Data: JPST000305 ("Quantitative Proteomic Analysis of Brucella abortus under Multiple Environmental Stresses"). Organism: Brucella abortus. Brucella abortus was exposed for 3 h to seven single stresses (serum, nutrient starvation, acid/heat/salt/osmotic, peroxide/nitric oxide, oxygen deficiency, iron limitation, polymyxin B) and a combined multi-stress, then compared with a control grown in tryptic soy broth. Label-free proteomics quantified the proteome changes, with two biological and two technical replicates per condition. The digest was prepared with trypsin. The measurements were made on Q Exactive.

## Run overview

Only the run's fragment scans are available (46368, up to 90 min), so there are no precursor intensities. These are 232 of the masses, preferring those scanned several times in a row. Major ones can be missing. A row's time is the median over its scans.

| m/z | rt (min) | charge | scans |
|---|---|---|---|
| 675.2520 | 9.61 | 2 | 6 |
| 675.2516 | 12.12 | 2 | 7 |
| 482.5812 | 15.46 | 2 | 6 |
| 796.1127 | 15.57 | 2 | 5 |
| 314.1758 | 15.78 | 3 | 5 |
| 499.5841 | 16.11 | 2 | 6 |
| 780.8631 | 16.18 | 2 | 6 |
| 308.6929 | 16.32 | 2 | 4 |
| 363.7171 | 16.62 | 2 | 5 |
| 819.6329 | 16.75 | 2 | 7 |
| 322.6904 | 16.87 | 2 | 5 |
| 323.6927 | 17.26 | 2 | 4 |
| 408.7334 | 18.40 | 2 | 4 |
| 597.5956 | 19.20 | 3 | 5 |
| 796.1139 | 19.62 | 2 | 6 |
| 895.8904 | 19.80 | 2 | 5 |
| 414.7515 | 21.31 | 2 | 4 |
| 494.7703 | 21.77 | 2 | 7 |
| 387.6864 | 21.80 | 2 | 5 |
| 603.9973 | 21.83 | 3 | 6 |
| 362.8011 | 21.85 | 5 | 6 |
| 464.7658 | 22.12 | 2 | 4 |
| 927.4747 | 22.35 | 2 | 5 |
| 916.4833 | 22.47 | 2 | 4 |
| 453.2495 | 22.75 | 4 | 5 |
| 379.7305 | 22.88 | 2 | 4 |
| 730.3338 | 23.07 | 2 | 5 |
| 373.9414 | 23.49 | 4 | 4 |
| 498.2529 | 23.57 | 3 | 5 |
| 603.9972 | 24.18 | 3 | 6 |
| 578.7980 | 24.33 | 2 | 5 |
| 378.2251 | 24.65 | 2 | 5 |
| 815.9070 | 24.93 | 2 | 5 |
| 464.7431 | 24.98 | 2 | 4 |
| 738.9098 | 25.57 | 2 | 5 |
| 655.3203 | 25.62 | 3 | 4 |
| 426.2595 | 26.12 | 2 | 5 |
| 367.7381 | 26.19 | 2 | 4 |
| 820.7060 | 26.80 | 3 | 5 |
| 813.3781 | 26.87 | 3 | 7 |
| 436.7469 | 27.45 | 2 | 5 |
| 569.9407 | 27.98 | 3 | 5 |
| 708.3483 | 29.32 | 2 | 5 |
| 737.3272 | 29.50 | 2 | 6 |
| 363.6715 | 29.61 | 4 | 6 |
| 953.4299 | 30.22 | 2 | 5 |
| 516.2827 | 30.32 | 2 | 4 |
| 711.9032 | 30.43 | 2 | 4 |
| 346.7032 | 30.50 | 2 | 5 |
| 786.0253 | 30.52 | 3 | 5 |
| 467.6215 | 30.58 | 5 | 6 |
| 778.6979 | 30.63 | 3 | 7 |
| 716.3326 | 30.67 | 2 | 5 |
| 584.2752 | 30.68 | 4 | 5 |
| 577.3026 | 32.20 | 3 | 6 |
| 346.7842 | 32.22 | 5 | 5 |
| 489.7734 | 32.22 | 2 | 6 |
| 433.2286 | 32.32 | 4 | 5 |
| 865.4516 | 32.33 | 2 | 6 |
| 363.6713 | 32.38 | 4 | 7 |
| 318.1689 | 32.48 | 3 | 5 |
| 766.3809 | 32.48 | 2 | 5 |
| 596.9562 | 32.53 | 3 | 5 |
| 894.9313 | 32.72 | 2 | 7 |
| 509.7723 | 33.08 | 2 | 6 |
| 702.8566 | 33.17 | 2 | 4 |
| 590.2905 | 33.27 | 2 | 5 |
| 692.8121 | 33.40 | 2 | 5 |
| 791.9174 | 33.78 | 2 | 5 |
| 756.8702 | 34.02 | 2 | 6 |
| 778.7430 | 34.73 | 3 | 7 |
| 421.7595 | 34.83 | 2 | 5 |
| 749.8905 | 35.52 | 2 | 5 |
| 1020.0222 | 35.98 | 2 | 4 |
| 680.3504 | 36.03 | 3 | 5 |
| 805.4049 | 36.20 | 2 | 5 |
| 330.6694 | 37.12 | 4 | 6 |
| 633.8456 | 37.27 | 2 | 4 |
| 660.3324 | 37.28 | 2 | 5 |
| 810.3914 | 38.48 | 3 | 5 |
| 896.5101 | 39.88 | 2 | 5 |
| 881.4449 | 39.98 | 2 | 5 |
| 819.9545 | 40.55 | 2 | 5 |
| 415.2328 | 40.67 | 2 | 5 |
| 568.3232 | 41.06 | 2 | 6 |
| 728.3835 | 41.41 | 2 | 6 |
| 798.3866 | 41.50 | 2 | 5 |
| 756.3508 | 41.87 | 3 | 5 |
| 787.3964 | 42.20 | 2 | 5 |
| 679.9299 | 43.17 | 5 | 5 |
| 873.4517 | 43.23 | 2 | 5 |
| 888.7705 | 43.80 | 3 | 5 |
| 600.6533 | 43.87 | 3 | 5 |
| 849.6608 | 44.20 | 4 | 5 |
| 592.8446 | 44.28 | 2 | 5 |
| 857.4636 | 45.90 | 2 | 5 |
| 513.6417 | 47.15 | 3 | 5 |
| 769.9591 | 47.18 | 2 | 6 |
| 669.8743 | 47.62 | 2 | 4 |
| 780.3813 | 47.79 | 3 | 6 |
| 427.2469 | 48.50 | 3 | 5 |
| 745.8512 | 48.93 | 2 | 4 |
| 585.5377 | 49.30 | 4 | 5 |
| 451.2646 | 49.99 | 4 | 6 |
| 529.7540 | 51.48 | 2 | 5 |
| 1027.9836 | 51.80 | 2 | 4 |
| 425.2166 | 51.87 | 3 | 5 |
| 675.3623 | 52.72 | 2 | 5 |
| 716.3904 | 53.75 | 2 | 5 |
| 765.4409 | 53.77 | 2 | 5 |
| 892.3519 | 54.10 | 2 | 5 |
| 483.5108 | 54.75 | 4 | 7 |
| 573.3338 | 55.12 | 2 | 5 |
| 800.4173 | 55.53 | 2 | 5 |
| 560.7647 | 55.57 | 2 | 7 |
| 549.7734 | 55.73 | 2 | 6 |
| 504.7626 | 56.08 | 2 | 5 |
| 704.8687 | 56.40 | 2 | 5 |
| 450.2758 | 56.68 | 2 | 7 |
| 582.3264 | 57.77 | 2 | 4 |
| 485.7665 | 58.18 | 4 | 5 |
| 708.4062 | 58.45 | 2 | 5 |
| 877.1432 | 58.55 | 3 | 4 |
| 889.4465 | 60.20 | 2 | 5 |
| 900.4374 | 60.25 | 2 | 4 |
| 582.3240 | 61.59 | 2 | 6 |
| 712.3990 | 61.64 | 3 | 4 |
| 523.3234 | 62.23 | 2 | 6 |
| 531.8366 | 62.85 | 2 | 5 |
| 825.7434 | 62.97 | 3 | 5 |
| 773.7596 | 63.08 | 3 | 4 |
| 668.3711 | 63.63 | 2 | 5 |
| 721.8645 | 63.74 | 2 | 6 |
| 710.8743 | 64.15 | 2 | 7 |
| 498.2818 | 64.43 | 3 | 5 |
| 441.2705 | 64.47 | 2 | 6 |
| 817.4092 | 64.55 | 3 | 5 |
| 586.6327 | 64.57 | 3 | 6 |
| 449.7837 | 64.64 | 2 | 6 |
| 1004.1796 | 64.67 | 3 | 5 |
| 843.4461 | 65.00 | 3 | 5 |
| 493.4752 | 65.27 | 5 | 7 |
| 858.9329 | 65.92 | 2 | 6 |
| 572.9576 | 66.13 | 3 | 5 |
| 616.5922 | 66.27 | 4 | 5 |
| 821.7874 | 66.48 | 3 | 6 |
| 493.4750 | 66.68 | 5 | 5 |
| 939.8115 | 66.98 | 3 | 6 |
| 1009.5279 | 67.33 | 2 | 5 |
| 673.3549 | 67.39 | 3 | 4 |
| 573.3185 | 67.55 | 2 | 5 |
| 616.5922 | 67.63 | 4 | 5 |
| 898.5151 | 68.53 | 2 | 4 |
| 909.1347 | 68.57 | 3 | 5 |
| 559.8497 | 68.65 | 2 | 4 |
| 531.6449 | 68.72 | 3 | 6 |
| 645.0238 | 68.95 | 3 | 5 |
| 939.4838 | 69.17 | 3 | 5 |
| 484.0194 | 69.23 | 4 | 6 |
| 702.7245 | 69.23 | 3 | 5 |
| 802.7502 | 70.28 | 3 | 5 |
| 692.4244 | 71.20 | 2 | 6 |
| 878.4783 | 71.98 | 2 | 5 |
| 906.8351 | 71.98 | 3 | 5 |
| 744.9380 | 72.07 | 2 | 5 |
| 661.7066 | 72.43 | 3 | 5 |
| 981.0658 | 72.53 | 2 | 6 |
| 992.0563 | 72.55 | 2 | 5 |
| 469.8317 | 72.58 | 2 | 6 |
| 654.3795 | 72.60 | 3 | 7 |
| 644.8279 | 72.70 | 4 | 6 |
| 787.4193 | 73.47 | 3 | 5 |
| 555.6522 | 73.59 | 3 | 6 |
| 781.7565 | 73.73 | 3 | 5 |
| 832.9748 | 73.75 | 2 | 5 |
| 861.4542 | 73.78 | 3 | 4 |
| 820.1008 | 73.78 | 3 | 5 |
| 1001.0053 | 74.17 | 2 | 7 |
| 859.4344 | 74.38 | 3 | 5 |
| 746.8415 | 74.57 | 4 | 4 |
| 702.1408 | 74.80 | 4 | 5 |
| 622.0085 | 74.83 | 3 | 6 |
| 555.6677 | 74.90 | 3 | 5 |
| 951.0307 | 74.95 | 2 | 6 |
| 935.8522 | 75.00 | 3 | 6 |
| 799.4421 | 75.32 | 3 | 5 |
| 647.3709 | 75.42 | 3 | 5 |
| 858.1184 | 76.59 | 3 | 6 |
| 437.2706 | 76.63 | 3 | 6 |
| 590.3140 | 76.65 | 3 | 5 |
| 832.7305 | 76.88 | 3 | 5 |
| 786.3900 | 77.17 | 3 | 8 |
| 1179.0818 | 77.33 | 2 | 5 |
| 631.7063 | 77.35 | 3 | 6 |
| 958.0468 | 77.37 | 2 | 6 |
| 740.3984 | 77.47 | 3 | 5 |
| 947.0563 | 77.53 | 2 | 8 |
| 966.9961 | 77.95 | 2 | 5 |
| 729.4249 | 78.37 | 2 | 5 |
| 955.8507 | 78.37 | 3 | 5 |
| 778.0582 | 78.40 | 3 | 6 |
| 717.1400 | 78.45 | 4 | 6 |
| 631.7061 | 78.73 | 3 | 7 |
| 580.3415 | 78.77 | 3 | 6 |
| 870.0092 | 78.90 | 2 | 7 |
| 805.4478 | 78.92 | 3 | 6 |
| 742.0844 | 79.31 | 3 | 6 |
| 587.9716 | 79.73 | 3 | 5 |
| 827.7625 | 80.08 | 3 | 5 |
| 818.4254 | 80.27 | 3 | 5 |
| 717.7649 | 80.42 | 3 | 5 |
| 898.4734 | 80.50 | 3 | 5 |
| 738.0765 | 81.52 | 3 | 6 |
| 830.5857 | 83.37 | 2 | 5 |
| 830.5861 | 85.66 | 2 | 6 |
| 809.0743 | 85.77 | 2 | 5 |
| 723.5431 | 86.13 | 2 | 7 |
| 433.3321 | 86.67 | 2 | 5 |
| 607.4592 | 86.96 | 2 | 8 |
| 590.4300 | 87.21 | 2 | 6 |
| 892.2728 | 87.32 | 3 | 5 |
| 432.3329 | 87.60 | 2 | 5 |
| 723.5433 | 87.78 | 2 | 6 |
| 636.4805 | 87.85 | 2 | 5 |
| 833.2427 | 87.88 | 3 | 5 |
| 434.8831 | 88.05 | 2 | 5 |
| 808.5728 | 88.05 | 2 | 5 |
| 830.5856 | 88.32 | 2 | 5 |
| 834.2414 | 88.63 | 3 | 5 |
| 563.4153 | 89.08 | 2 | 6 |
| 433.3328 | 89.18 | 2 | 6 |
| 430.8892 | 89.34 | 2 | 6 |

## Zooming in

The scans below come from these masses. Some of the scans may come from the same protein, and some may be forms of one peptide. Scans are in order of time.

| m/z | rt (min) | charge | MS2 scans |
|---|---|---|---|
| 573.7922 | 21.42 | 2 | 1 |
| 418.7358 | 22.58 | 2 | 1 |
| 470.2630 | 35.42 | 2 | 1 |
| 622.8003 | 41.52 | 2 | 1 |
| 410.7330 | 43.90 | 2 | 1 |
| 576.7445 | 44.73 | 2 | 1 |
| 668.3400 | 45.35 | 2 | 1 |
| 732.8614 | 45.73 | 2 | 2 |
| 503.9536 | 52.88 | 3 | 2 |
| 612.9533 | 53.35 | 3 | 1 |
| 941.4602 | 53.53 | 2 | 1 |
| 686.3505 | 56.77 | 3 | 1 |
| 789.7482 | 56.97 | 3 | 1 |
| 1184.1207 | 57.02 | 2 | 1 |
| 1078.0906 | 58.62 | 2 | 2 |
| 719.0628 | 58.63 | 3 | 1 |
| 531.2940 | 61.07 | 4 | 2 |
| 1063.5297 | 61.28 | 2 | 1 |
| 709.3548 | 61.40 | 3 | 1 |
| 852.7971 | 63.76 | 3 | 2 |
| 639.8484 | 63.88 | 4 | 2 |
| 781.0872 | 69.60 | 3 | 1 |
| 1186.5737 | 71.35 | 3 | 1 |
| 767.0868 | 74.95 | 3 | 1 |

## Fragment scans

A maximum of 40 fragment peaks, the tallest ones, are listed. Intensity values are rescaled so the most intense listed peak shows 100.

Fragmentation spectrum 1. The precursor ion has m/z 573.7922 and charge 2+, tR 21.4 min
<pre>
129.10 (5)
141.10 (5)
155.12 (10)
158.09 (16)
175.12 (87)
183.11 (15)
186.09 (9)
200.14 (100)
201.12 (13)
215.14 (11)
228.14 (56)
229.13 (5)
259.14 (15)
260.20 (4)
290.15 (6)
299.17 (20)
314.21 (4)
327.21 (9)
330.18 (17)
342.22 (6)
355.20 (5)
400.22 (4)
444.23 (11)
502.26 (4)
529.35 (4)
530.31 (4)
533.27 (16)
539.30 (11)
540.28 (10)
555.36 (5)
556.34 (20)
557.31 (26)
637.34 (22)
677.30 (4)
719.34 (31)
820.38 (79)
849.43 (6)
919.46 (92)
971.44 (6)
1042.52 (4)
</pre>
Call: NIVTGETQER (prob. 0.99)
Peak annotations: 158.09 (y1-NH3); 175.12 (y1); 183.11 (internal VT-H2O); 200.14 (a2); 201.12 (internal VT); 228.14 (b2); 314.21 (internal IVT); 327.21 (b3); 533.27 (y4); 719.34 (y6); 820.38 (y7); 919.46 (y8)

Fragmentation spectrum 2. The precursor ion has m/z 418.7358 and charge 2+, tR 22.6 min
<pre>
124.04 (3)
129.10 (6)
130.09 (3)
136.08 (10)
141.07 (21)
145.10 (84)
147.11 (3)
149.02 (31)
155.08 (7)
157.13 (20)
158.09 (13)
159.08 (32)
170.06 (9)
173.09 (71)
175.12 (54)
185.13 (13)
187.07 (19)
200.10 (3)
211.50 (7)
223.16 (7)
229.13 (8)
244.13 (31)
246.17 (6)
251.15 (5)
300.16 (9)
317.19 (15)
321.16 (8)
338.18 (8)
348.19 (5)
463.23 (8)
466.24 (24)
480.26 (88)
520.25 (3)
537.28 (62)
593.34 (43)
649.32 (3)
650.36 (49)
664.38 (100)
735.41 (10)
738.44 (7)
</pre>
Call: TAAIYAAR (prob. 0.99)
Peak annotations: 136.08 (imm. Y); 145.10 (a2); 155.08 (b2-H2O); 158.09 (y1-NH3); 173.09 (b2); 175.12 (y1); 229.13 (y2-NH3); 244.13 (b3); 300.16 (y3-NH3); 317.19 (y3); 348.19 (internal AIY); 463.23 (y4-NH3); 480.26 (y4); 593.34 (y5); 664.38 (y6); 735.41 (y7)

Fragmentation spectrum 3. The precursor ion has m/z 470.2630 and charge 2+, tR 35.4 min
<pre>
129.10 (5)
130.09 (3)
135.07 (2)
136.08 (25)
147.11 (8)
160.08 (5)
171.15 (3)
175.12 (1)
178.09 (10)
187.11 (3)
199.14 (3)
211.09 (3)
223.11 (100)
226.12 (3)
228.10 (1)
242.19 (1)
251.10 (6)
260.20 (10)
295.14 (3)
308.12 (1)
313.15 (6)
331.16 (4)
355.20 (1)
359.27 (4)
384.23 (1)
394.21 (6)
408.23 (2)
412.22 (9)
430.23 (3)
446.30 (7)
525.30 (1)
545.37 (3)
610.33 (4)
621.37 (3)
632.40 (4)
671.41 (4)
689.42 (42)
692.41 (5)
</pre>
Call: SYGSVSVLK (prob. 0.99)
Peak annotations: 129.10 (y1-H2O); 130.09 (y1-NH3); 136.08 (imm. Y); 147.11 (y1); 187.11 (internal SV); 223.11 (a2); 242.19 (y2-H2O); 251.10 (b2); 260.20 (y2); 308.12 (b3); 331.16 (internal GSVS); 359.27 (y3); 446.30 (y4); 545.37 (y5); 632.40 (y6); 671.41 (y7-H2O); 689.42 (y7)

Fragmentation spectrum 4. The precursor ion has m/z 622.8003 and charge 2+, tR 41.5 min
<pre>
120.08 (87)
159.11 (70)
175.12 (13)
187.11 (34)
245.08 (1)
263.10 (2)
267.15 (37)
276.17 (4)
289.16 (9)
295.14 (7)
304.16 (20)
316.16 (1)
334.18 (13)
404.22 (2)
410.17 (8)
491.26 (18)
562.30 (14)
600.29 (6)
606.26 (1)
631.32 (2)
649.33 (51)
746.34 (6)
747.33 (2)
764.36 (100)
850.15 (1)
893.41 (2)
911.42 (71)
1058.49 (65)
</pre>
Call: SVFFDSASQTR (prob. 0.99)
Peak annotations: 120.08 (imm. F); 159.11 (a2); 175.12 (y1); 187.11 (b2); 263.10 (internal FD); 267.15 (internal FF-CO); 276.17 (y2); 295.14 (internal FF); 316.16 (b3-H2O); 334.18 (b3); 404.22 (y3); 410.17 (internal FFD); 491.26 (y4); 562.30 (y5); 631.32 (y6-H2O); 649.33 (y6); 746.34 (y7-H2O); 747.33 (y7-NH3); 764.36 (y7); 893.41 (y8-H2O); 911.42 (y8); 1058.49 (y9)

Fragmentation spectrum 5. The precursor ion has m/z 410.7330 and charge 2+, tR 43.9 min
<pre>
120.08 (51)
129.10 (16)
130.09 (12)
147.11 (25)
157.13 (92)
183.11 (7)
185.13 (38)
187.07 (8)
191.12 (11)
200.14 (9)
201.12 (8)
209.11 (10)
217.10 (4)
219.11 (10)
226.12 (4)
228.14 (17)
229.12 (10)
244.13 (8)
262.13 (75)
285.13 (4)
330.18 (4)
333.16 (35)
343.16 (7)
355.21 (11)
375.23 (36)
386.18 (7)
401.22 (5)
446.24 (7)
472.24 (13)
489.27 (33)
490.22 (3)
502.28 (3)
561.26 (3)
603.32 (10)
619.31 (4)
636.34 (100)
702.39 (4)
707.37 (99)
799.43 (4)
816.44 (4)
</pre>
Call: LAFNLDK (prob. 0.99)
Peak annotations: 120.08 (imm. F); 129.10 (y1-H2O); 130.09 (y1-NH3); 147.11 (y1); 157.13 (a2); 185.13 (b2); 191.12 (internal AF-CO); 200.14 (internal NL-CO); 219.11 (internal AF); 228.14 (internal NL); 244.13 (y2-H2O); 333.16 (internal AFN); 343.16 (internal NLD); 375.23 (y3); 446.24 (b4); 472.24 (y4-NH3); 489.27 (y4); 619.31 (y5-NH3); 636.34 (y5); 707.37 (y6)
Likely interfering peptide: LDALNVTFHAK, charge 3, m/z 410.23; its peaks: 229.12 (b2); 355.21 (y3); 502.28 (y4); 702.39 (y6); 816.44 (y7)

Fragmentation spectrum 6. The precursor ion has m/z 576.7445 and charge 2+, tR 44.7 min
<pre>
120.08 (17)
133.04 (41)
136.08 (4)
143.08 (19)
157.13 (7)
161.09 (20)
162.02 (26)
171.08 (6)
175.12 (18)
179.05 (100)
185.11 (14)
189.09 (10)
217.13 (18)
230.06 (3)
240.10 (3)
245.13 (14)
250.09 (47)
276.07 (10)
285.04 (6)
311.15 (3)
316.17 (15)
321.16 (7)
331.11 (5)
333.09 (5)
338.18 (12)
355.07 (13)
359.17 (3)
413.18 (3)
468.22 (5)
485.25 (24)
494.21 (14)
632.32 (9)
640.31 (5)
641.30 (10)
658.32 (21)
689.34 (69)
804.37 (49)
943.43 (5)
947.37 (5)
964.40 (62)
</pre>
Call: STC[Carbamidomethyl]DGFFYR (prob. 0.99)
Peak annotations: 120.08 (imm. F); 133.04 (imm. C(cam)); 136.08 (imm. Y); 161.09 (a2); 171.08 (b2-H2O); 175.12 (y1); 189.09 (b2); 276.07 (internal C[Carbamidomethyl]D); 321.16 (y2-NH3); 331.11 (b3-H2O); 333.09 (internal C[Carbamidomethyl]DG); 338.18 (y2); 468.22 (y3-NH3); 485.25 (y3); 632.32 (y4); 689.34 (y5); 804.37 (y6); 947.37 (y7-NH3); 964.40 (y7)

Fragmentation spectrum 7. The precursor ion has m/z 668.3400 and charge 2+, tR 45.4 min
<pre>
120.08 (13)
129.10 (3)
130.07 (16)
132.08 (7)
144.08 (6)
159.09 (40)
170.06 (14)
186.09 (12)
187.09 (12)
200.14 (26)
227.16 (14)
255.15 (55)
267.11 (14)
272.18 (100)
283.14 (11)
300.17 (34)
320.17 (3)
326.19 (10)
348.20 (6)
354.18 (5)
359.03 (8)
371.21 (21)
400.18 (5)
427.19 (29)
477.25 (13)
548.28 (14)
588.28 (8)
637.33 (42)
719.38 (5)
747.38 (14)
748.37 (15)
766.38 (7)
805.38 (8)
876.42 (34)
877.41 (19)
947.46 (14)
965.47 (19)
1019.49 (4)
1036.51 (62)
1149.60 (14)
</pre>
Call: WLAAQEPLHEAA (prob. 0.99)
Peak annotations: 159.09 (imm. W); 267.11 (internal HE); 272.18 (a2); 300.17 (b2); 348.20 (internal PLH); 371.21 (b3); 400.18 (internal AAQE); 427.19 (y4); 477.25 (internal EPLH); 548.28 (internal PLHEA); 637.33 (y6); 748.37 (y7-H2O); 766.38 (y7); 876.42 (y8-H2O); 877.41 (y8-NH3); 947.46 (y9-H2O); 965.47 (y9); 1019.49 (y10-NH3); 1036.51 (y10); 1149.60 (y11)

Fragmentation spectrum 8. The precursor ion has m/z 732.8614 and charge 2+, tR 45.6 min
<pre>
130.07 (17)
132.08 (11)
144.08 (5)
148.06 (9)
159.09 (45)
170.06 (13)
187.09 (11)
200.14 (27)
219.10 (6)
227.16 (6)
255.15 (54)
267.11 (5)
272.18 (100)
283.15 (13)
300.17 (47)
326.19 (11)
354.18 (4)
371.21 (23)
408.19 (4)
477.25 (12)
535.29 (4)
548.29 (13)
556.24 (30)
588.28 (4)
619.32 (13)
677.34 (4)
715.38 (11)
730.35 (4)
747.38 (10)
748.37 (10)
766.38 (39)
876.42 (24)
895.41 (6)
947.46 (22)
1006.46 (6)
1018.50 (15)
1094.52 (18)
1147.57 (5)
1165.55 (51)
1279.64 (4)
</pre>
Against scan 7, the neutral mass is about 129.04 Da heavier. The peaks in common include scan 7's b2 and b3. Moved by the same mass: scan 7's y4 to 556.24 (y5 here), y6 to 766.38 (y7 here), y7 to 895.41 (y8 here), y9 to 1094.52 (y10 here), y10 to 1165.55 (y11 here).
Call: WLAAQEPLHEAAE (prob. 0.99)
Peak annotations: 148.06 (y1); 159.09 (imm. W); 219.10 (y2); 267.11 (internal HE); 272.18 (a2); 300.17 (b2); 371.21 (b3); 477.25 (internal EPLH); 556.24 (y5); 619.32 (internal PLHEAA); 748.37 (y7-H2O); 766.38 (y7); 895.41 (y8); 1006.46 (y9-NH3); 1094.52 (y10); 1165.55 (y11)

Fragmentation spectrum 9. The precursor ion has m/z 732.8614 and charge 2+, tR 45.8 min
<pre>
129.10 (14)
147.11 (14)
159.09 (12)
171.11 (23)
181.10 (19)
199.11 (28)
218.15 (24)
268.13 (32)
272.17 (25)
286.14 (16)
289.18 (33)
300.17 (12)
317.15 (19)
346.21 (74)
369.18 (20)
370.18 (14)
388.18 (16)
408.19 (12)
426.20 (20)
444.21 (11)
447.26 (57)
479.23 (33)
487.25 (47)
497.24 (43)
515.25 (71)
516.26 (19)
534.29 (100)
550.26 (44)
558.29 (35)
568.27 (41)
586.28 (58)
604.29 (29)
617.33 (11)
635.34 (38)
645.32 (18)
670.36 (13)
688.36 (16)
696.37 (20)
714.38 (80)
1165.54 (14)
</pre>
Call: WLAAQEPLHEAAE (prob. 0.60)
Peak annotations: 159.09 (imm. W); 272.17 (a2); 300.17 (b2); 1165.54 (y11)

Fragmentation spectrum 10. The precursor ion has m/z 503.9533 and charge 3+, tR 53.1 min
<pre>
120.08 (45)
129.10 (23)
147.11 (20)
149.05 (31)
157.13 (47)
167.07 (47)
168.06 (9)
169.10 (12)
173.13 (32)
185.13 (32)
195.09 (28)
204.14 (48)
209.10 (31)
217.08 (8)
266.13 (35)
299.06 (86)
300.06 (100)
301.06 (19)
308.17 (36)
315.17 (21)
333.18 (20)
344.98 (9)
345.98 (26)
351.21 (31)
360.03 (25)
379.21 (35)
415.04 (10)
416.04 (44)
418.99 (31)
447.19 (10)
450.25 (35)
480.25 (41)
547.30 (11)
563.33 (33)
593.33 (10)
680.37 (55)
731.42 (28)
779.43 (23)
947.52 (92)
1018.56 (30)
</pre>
Call: IAIGHAPAVSLFEGK (prob. 0.99)
Peak annotations: 120.08 (imm. F); 129.10 (y1-H2O); 147.11 (y1); 157.13 (a2); 169.10 (internal AP); 185.13 (b2); 195.09 (internal GH); 204.14 (y2); 209.10 (internal HA); 266.13 (internal GHA); 308.17 (internal IGH); 315.17 (y3-H2O); 333.18 (y3); 379.21 (internal AIGH); 480.25 (y4); 563.33 (b6); 593.33 (y5); 680.37 (y6); 731.42 (b8); 779.43 (y7); 947.52 (y9); 1018.56 (y10)

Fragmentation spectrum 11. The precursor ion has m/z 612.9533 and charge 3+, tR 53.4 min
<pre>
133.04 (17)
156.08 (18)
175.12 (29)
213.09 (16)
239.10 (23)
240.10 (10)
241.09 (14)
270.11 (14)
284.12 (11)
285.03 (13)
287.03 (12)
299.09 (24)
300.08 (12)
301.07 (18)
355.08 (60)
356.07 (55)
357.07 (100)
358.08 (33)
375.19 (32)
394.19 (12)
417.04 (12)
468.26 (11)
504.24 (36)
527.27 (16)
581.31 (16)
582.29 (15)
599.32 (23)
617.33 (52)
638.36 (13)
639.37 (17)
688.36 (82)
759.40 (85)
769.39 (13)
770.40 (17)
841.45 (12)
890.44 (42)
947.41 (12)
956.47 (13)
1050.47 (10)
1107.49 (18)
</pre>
Call: QAVTAAGMGC[Carbamidomethyl]MAALEAER (prob. 0.99)
Peak annotations: 133.04 (imm. C(cam)); 504.24 (y4); 581.31 (b7-H2O); 582.29 (b7-NH3); 599.32 (b7); 617.33 (y5); 688.36 (y6); 759.40 (y7); 890.44 (y8); 947.41 (b10); 1050.47 (y9); 1107.49 (y10)

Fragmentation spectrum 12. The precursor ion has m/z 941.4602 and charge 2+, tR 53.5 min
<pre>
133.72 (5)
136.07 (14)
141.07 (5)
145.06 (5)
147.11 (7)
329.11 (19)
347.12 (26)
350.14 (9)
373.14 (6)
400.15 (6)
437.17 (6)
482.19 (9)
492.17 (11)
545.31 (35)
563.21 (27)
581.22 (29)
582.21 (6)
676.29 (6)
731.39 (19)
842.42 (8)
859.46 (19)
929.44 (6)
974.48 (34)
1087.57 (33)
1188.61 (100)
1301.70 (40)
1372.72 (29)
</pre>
Call: SGSDYAITLDQGEGEVLK (prob. 0.99)
Peak annotations: 145.06 (b2); 147.11 (y1); 329.11 (b4-H2O); 347.12 (b4); 350.14 (internal DYA); 437.17 (internal SDYA); 492.17 (b5-H2O); 563.21 (b6-H2O); 581.22 (b6); 676.29 (b7-H2O); 731.39 (y7); 842.42 (y8-NH3); 859.46 (y8); 974.48 (y9); 1087.57 (y10); 1188.61 (y11); 1301.70 (y12); 1372.72 (y13)

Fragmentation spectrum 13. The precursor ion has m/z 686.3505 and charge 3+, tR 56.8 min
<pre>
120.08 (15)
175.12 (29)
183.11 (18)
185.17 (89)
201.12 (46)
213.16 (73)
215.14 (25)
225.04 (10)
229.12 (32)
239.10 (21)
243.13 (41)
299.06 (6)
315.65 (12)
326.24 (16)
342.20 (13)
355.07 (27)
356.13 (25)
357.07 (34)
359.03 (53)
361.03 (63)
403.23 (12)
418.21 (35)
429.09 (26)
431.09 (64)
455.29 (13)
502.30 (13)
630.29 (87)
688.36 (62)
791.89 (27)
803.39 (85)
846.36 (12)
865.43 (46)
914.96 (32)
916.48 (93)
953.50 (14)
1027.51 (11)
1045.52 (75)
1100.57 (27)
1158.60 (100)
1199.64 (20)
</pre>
Call: EVVFGIRPEALTDPDGADR (prob. 0.90)
Peak annotations: 120.08 (imm. F); 175.12 (y1); 201.12 (a2); 229.12 (b2); 315.65 (y6 2+); 418.21 (y4); 630.29 (y6); 791.89 (y15 2+); 846.36 (y8); 865.43 (y16 2+); 914.96 (y17 2+)
Likely interfering peptide: LVLELDGEVVER, charge 2, m/z 685.88; its peaks: 213.16 (b2); 326.24 (b3); 403.23 (y3); 455.29 (b4); 502.30 (y4); 688.36 (y6); 803.39 (y7); 916.48 (y8); 1045.52 (y9); 1158.60 (y10)

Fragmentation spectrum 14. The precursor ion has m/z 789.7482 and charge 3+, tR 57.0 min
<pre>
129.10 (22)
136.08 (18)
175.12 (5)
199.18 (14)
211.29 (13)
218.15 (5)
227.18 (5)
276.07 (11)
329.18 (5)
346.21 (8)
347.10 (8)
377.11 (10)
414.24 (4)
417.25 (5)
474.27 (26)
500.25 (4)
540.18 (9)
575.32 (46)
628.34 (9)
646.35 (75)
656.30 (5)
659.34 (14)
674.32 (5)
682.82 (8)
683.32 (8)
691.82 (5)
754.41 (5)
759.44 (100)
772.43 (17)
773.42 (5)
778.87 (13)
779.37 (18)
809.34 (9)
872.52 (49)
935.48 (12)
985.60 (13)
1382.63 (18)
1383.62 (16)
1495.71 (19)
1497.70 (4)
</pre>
Call: LKGDSGTIYTC[Carbamidomethyl]DALIIATGAQAK (prob. 0.99)
Peak annotations: 129.10 (y1-H2O); 136.08 (imm. Y); 199.18 (internal LI-CO); 218.15 (y2); 227.18 (internal LI); 276.07 (internal C[Carbamidomethyl]D); 329.18 (y3-NH3); 346.21 (y3); 347.10 (internal C[Carbamidomethyl]DA); 377.11 (internal TC[Carbamidomethyl]D); 414.24 (b4); 417.25 (y4); 474.27 (y5); 540.18 (internal YTC[Carbamidomethyl]D); 575.32 (y6); 628.34 (y7-H2O); 646.35 (y7); 656.30 (b12 2+); 659.34 (b7); 682.82 (b13-H2O 2+); 683.32 (b13-H2O 2+ iso1); 691.82 (b13 2+); 754.41 (b8-H2O); 759.44 (y8); 772.43 (b8); 872.52 (y9); 935.48 (b9); 985.60 (y10); 1382.63 (b13); 1495.71 (b14)

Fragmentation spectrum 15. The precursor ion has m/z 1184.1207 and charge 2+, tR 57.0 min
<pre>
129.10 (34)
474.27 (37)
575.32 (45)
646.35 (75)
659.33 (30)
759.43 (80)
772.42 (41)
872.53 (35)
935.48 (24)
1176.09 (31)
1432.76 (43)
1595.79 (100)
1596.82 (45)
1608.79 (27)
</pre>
Same neutral mass as scan 14, in a different charge state and at about the same time. Recurring here: that scan's b7, b8, b9, y5, y6, y7, y8 and y9.
Call: LKGDSGTIYTC[Carbamidomethyl]DALIIATGAQAK (prob. 0.90)
Peak annotations: 129.10 (y1-H2O); 474.27 (y5); 575.32 (y6); 646.35 (y7); 659.33 (b7); 759.43 (y8); 772.42 (b8); 872.53 (y9); 935.48 (b9); 1432.76 (y14); 1595.79 (y15); 1608.79 (b15)

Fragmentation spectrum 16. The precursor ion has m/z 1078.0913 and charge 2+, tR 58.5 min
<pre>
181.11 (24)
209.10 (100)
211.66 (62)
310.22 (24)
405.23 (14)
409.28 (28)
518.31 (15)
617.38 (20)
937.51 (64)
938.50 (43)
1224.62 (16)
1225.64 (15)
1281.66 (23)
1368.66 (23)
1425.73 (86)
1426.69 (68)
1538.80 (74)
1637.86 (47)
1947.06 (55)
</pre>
Call: HAPVIVIGSGPAGYTAAIYAAR (prob. 0.90)
Peak annotations: 181.11 (a2); 209.10 (b2); 405.23 (b4); 409.28 (internal PVIV); 518.31 (b5); 617.38 (b6); 1224.62 (y12); 1281.66 (y13); 1425.73 (y15); 1538.80 (y16); 1637.86 (y17); 1947.06 (y20)

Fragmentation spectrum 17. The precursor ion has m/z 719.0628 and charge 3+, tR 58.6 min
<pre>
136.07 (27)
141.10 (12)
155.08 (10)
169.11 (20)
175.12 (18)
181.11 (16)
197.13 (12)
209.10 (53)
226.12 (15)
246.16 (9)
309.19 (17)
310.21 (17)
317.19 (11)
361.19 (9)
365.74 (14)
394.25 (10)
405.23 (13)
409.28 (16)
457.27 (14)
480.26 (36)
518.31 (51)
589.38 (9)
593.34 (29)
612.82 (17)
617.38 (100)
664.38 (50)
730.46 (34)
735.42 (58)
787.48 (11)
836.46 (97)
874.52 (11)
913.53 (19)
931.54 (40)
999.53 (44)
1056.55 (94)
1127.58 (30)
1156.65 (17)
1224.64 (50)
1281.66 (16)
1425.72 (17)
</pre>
Same neutral mass as scan 16, in a different charge state and at about the same time. The peaks in common include that scan's b2, b4, b5, b6, y12, y13 and y15.
Call: HAPVIVIGSGPAGYTAAIYAAR (prob. 0.99)
Peak annotations: 136.07 (imm. Y); 155.08 (internal GP); 175.12 (y1); 181.11 (a2); 197.13 (internal PV); 209.10 (b2); 226.12 (internal GPA); 246.16 (y2); 309.19 (b6 2+); 310.21 (internal PVI); 317.19 (y3); 365.74 (b7 2+); 394.25 (b8 2+); 405.23 (b4); 409.28 (internal PVIV); 457.27 (b10-H2O 2+); 480.26 (y4); 518.31 (b5); 589.38 (a6); 593.34 (y5); 612.82 (y12 2+); 617.38 (b6); 664.38 (y6); 730.46 (b7); 735.42 (y7); 787.48 (b8); 836.46 (y8); 874.52 (b9); 913.53 (b10-H2O); 931.54 (b10); 999.53 (y9); 1056.55 (y10); 1127.58 (y11); 1156.65 (b13); 1224.64 (y12); 1281.66 (y13); 1425.72 (y15)

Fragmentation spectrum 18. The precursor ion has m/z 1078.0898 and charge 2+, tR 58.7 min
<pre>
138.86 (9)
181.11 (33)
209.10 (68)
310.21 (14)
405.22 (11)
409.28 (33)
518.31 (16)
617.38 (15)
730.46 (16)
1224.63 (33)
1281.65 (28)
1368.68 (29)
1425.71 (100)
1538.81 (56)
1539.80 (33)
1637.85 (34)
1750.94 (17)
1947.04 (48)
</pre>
Same neutral mass as scan 17, in a different charge state and at about the same time. The peaks in common include that scan's b2, b4, b5, b6, b7, y12, y13 and y15.
Call: HAPVIVIGSGPAGYTAAIYAAR (prob. 0.90)
Peak annotations: 181.11 (a2); 209.10 (b2); 310.21 (internal PVI); 405.22 (b4); 409.28 (internal PVIV); 518.31 (b5); 617.38 (b6); 730.46 (b7); 1224.63 (y12); 1281.65 (y13); 1368.68 (y14); 1425.71 (y15); 1538.81 (y16); 1637.85 (y17); 1750.94 (y18); 1947.04 (y20)

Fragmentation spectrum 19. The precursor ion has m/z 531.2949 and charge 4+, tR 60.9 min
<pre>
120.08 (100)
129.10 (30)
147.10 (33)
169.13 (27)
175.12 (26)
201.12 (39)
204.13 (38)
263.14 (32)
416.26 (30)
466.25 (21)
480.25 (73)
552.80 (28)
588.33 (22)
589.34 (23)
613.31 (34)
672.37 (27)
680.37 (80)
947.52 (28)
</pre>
Compared with scan 10, the neutral mass is about 612.31 Da heavier. Recurring here: scan 10's y2, y4, y6 and y9.
Call: ATHGVFIAIGHAPAVSLFEGK (prob. 0.90)
Peak annotations: 120.08 (imm. F); 129.10 (y1-H2O); 201.12 (internal SL); 204.13 (y2); 466.25 (b5); 480.25 (y4); 552.80 (b11 2+); 613.31 (b6); 672.37 (b14 2+); 680.37 (y6); 947.52 (y9)

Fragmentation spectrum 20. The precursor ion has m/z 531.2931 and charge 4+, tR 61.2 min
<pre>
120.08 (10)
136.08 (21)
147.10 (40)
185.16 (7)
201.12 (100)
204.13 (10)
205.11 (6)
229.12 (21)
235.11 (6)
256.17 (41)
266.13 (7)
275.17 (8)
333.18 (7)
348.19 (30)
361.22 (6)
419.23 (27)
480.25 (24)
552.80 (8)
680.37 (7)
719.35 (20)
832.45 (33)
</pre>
The same precursor as scan 19 and at about the same time. The peaks in common include scan 19's b11 2+, y2, y4 and y6.
Call: ATHGVFIAIGHAPAVSLFEGK (prob. 0.90)
Peak annotations: 120.08 (imm. F); 204.13 (y2); 266.13 (internal GHA); 333.18 (y3); 348.19 (internal SLF); 480.25 (y4); 552.80 (b11 2+); 680.37 (y6); 832.45 (y8-H2O)

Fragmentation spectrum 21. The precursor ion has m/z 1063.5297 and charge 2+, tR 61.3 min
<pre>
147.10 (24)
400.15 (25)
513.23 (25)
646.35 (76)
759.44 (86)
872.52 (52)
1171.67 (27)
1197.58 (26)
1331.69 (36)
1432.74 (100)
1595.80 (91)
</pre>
Relative to scan 14, the neutral mass is about 241.18 Da lighter. Shared peaks include scan 14's y7, y8 and y9.
Call: GDSGTIYTC[Carbamidomethyl]DALIIATGAQAK (prob. 0.90)
Peak annotations: 400.15 (b5-H2O); 513.23 (b6-H2O); 646.35 (y7); 759.44 (y8); 872.52 (y9); 1171.67 (y12); 1331.69 (y13); 1432.74 (y14); 1595.80 (y15)

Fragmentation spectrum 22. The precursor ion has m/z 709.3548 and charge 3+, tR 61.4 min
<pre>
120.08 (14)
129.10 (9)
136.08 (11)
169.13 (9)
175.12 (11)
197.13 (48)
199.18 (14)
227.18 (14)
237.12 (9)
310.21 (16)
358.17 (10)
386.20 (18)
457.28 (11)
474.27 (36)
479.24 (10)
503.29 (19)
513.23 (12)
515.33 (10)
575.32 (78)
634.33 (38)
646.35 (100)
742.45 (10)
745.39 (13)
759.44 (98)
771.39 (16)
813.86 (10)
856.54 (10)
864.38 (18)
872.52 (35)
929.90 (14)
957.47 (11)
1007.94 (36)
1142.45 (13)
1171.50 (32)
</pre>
The same neutral mass as scan 21, at another charge and at about the same time. Recurring here: scan 21's y7, y8 and y9.
Call: GDSGTIYTC[Carbamidomethyl]DALIIATGAQAK (prob. 0.90)
Peak annotations: 129.10 (y1-H2O); 136.08 (imm. Y); 199.18 (internal LI-CO); 227.18 (internal LI); 358.17 (internal TGAQ); 474.27 (y5); 513.23 (b6-H2O); 575.32 (y6); 646.35 (y7); 759.44 (y8); 872.52 (y9)

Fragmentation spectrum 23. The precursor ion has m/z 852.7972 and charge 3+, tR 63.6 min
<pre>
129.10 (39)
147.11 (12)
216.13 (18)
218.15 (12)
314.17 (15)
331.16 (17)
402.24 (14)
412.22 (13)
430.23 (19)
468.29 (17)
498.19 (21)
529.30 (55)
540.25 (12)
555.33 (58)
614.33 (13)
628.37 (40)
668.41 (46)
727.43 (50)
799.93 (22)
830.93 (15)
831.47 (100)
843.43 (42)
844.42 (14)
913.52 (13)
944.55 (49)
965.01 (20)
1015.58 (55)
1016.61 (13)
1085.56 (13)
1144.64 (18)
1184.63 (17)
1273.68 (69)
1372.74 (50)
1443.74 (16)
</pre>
Call: SKDVVVVGGGNTAVEEALYLSHIAK (prob. 0.99)
Peak annotations: 129.10 (y1-H2O); 147.11 (y1); 216.13 (b2); 218.15 (y2); 314.17 (internal DVV); 331.16 (b3); 402.24 (a4); 412.22 (b4-H2O); 430.23 (b4); 468.29 (y4); 529.30 (b5); 555.33 (y5); 628.37 (b6); 668.41 (y6); 727.43 (b7); 831.47 (y7); 944.55 (y8); 965.01 (y19 2+); 1144.64 (y10); 1184.63 (b13); 1273.68 (y11); 1372.74 (y12)

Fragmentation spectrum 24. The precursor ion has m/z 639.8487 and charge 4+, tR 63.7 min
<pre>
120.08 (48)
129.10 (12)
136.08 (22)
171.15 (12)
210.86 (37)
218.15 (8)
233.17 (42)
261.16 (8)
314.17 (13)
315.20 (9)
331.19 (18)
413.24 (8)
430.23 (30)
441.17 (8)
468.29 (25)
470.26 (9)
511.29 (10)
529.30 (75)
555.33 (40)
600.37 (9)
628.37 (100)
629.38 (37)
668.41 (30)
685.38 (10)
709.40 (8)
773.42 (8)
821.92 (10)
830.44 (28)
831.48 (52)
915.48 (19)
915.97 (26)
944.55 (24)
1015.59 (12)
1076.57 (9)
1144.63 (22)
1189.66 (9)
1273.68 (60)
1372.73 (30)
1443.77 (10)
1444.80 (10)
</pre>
The same neutral mass as scan 23, at another charge and at about the same time. Shared peaks include scan 23's y4, y5, y6, y7, y8, y10, y11 and y12.
Call: SKDVVVVGGGNTAVEEALYLSHIAK (prob. 0.99)
Peak annotations: 129.10 (y1-H2O); 136.08 (imm. Y); 218.15 (y2); 314.17 (internal DVV); 413.24 (internal DVVV); 430.23 (b4); 468.29 (y4); 511.29 (b5-H2O); 529.30 (b5); 555.33 (y5); 600.37 (a6); 628.37 (b6); 668.41 (y6); 831.48 (y7); 915.48 (y18 2+); 944.55 (y8); 1015.59 (y9); 1144.63 (y10); 1273.68 (y11); 1372.73 (y12); 1443.77 (y13)

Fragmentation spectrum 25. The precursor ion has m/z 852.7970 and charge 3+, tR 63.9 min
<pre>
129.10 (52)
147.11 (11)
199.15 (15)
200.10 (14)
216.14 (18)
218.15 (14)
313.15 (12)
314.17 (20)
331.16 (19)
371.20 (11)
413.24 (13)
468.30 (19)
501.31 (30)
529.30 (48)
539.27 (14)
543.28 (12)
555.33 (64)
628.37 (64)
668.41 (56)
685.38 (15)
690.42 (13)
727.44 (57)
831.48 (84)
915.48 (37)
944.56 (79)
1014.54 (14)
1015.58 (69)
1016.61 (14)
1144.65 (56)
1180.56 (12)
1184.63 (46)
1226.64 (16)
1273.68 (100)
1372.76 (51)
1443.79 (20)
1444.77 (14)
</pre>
Same precursor as scan 23 and at about the same time. Shared peaks include that scan's y4, y5, y6, y7, y8, y10, y11 and y12.
Call: SKDVVVVGGGNTAVEEALYLSHIAK (prob. 0.99)
Peak annotations: 129.10 (y1-H2O); 147.11 (y1); 199.15 (internal VV); 216.14 (b2); 218.15 (y2); 313.15 (b3-H2O); 314.17 (internal DVV); 331.16 (b3); 413.24 (internal DVVV); 468.30 (y4); 501.31 (a5); 529.30 (b5); 555.33 (y5); 628.37 (b6); 668.41 (y6); 727.44 (b7); 831.48 (y7); 915.48 (y18 2+); 944.56 (y8); 1014.54 (y20 2+); 1144.65 (y10); 1184.63 (b13); 1273.68 (y11); 1372.76 (y12); 1443.79 (y13)

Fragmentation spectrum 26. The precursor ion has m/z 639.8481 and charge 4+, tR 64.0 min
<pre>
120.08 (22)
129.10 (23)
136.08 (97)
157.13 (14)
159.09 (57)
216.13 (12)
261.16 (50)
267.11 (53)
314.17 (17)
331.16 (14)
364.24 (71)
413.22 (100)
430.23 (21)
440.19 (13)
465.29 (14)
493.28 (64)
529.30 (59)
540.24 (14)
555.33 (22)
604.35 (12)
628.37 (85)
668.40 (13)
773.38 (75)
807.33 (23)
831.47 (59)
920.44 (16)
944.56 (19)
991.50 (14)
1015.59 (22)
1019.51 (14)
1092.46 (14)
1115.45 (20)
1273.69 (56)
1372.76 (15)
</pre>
Same precursor as scan 24 and at about the same time. Recurring here: scan 24's b6, y5, y6, y7, y8, y9, y11 and y12.
Call: SKDVVVVGGGNTAVEEALYLSHIAK (prob. 0.99)
Peak annotations: 129.10 (y1-H2O); 136.08 (imm. Y); 216.13 (b2); 314.17 (internal DVV); 331.16 (b3); 430.23 (b4); 529.30 (b5); 555.33 (y5); 628.37 (b6); 668.40 (y6); 831.47 (y7); 944.56 (y8); 1015.59 (y9); 1273.69 (y11); 1372.76 (y12)

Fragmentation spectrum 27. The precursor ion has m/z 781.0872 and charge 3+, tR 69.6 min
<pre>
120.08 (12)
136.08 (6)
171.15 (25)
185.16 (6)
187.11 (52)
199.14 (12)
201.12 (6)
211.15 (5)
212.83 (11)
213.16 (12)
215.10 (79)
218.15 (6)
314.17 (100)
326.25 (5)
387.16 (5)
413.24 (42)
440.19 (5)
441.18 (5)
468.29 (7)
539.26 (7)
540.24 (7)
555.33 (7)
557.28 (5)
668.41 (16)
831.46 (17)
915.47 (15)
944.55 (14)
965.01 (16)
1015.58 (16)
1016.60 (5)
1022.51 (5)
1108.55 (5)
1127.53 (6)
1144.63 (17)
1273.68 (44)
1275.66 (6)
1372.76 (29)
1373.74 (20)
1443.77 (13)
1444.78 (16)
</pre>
Compared with scan 26, the neutral mass is about 215.12 Da lighter. Recurring here: that scan's y5, y6, y7, y8, y9, y11 and y12. Moved by the same mass: that scan's b4 to 215.10 (b2 here), b5 to 314.17 (b3 here), b6 to 413.24 (b4 here).
Call: DVVVVGGGNTAVEEALYLSHIAK (prob. 0.99)
Peak annotations: 136.08 (imm. Y); 171.15 (internal VV-CO); 187.11 (a2); 199.14 (internal VV); 201.12 (y2-NH3); 215.10 (b2); 218.15 (y2); 314.17 (b3); 413.24 (b4); 468.29 (y4); 555.33 (y5); 668.41 (y6); 831.46 (y7); 915.47 (y18 2+); 944.55 (y8); 965.01 (y19 2+); 1015.58 (y9); 1144.63 (y10); 1273.68 (y11); 1372.76 (y12); 1443.77 (y13); 1444.78 (y13 iso1)

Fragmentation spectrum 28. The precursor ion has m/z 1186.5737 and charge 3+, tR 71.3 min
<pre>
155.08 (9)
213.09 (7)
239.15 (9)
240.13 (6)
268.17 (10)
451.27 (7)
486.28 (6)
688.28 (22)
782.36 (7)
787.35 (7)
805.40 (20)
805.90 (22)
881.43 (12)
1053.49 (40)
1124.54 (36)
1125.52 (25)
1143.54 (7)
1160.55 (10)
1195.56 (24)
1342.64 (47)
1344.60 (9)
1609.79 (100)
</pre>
Call: QKPN[Deamidated]GYLWTAPDSTATDVPGIFAAGDVTDDIYR with an M+2 precursor (prob. 0.90)
Peak annotations: 155.08 (internal PG); 213.09 (internal PN[Deamidated]); 239.15 (b2-H2O); 240.13 (b2-NH3); 268.17 (internal PGI); 451.27 (y3); 486.28 (internal PGIFA); 782.36 (y6); 805.40 (y15 2+); 805.90 (y15 2+ iso1); 881.43 (y7); 1053.49 (y9); 1124.54 (y10); 1143.54 (b10-NH3); 1195.56 (y11); 1342.64 (y12); 1609.79 (y15)

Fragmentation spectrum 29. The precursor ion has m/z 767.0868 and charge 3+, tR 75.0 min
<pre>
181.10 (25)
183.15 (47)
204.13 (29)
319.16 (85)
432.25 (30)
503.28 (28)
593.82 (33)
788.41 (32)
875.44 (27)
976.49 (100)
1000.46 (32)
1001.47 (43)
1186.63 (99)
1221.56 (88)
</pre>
Call: STLLNTIAGLEPITSGDIAIN[Deamidated]GK (prob. 0.90)
Peak annotations: 204.13 (y2); 319.16 (y3); 432.25 (y4); 503.28 (y5); 593.82 (y12 2+); 788.41 (y8); 875.44 (y9); 976.49 (y10); 1186.63 (y12)

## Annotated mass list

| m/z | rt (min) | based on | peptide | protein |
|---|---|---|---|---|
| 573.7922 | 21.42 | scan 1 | NIVTGETQER | trxB |
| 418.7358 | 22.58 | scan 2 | TAAIYAAR | trxB |
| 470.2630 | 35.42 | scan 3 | SYGSVSVLK | Hypothetical ATP-binding ABC transporter protein (Q578H7) |
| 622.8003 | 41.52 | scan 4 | SVFFDSASQTR | Hypothetical ATP-binding ABC transporter protein (Q578H7) |
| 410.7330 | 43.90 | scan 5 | LAFNLDK | Hypothetical ATP-binding ABC transporter protein (Q578H7) |
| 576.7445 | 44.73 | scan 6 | STC[Carbamidomethyl]DGFFYR | trxB |
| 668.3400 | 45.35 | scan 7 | WLAAQEPLHEAA | trxB |
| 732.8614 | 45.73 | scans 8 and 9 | WLAAQEPLHEAAE | trxB |
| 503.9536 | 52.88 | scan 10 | IAIGHAPAVSLFEGK | trxB |
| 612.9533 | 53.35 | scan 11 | QAVTAAGMGC[Carbamidomethyl]MAALEAER | trxB |
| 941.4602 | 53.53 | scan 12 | SGSDYAITLDQGEGEVLK | Hypothetical ATP-binding ABC transporter protein (Q578H7) |
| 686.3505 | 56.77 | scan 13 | EVVFGIRPEALTDPDGADR | Hypothetical ATP-binding ABC transporter protein (Q578H7) |
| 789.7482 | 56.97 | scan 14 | LKGDSGTIYTC[Carbamidomethyl]DALIIATGAQAK | trxB |
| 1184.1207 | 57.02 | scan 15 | LKGDSGTIYTC[Carbamidomethyl]DALIIATGAQAK | trxB |
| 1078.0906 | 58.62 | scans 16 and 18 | HAPVIVIGSGPAGYTAAIYAAR | trxB |
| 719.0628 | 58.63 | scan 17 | HAPVIVIGSGPAGYTAAIYAAR | trxB |
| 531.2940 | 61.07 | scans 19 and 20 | ATHGVFIAIGHAPAVSLFEGK | trxB |
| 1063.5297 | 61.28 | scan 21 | GDSGTIYTC[Carbamidomethyl]DALIIATGAQAK | trxB |
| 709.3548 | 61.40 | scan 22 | GDSGTIYTC[Carbamidomethyl]DALIIATGAQAK | trxB |
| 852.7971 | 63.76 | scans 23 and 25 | SKDVVVVGGGNTAVEEALYLSHIAK | trxB |
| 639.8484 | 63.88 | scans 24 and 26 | SKDVVVVGGGNTAVEEALYLSHIAK | trxB |
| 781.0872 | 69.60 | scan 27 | DVVVVGGGNTAVEEALYLSHIAK | trxB |
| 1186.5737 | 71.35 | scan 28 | QKPN[Deamidated]GYLWTAPDSTATDVPGIFAAGDVTDDIYR with an M+2 precursor | trxB |
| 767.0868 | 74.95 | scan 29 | STLLNTIAGLEPITSGDIAIN[Deamidated]GK | Hypothetical ATP-binding ABC transporter protein (Q578H7) |

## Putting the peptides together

- Scans 1, 2, 6, 7, 8, 10, 11, 14, 15, 16, 17, 18, 19, 20, 21, 22, 23, 24, 25, 26, 27 and 28: 14 peptides of Thioredoxin reductase (trxB, Q57C14). These scans cover residues 5-26, 96-118, 137-170, 228-258 and 261-324 of its 324 residues. Scan 9 may belong here too.
- Scans 3, 4, 5, 12, 13 and 29: 6 peptides of Hypothetical ATP-binding ABC transporter protein (BruAb2_0540, Q578H7). These scans cover residues 14-22, 45-67, 251-268, 285-303 and 354-371 of its 373 residues.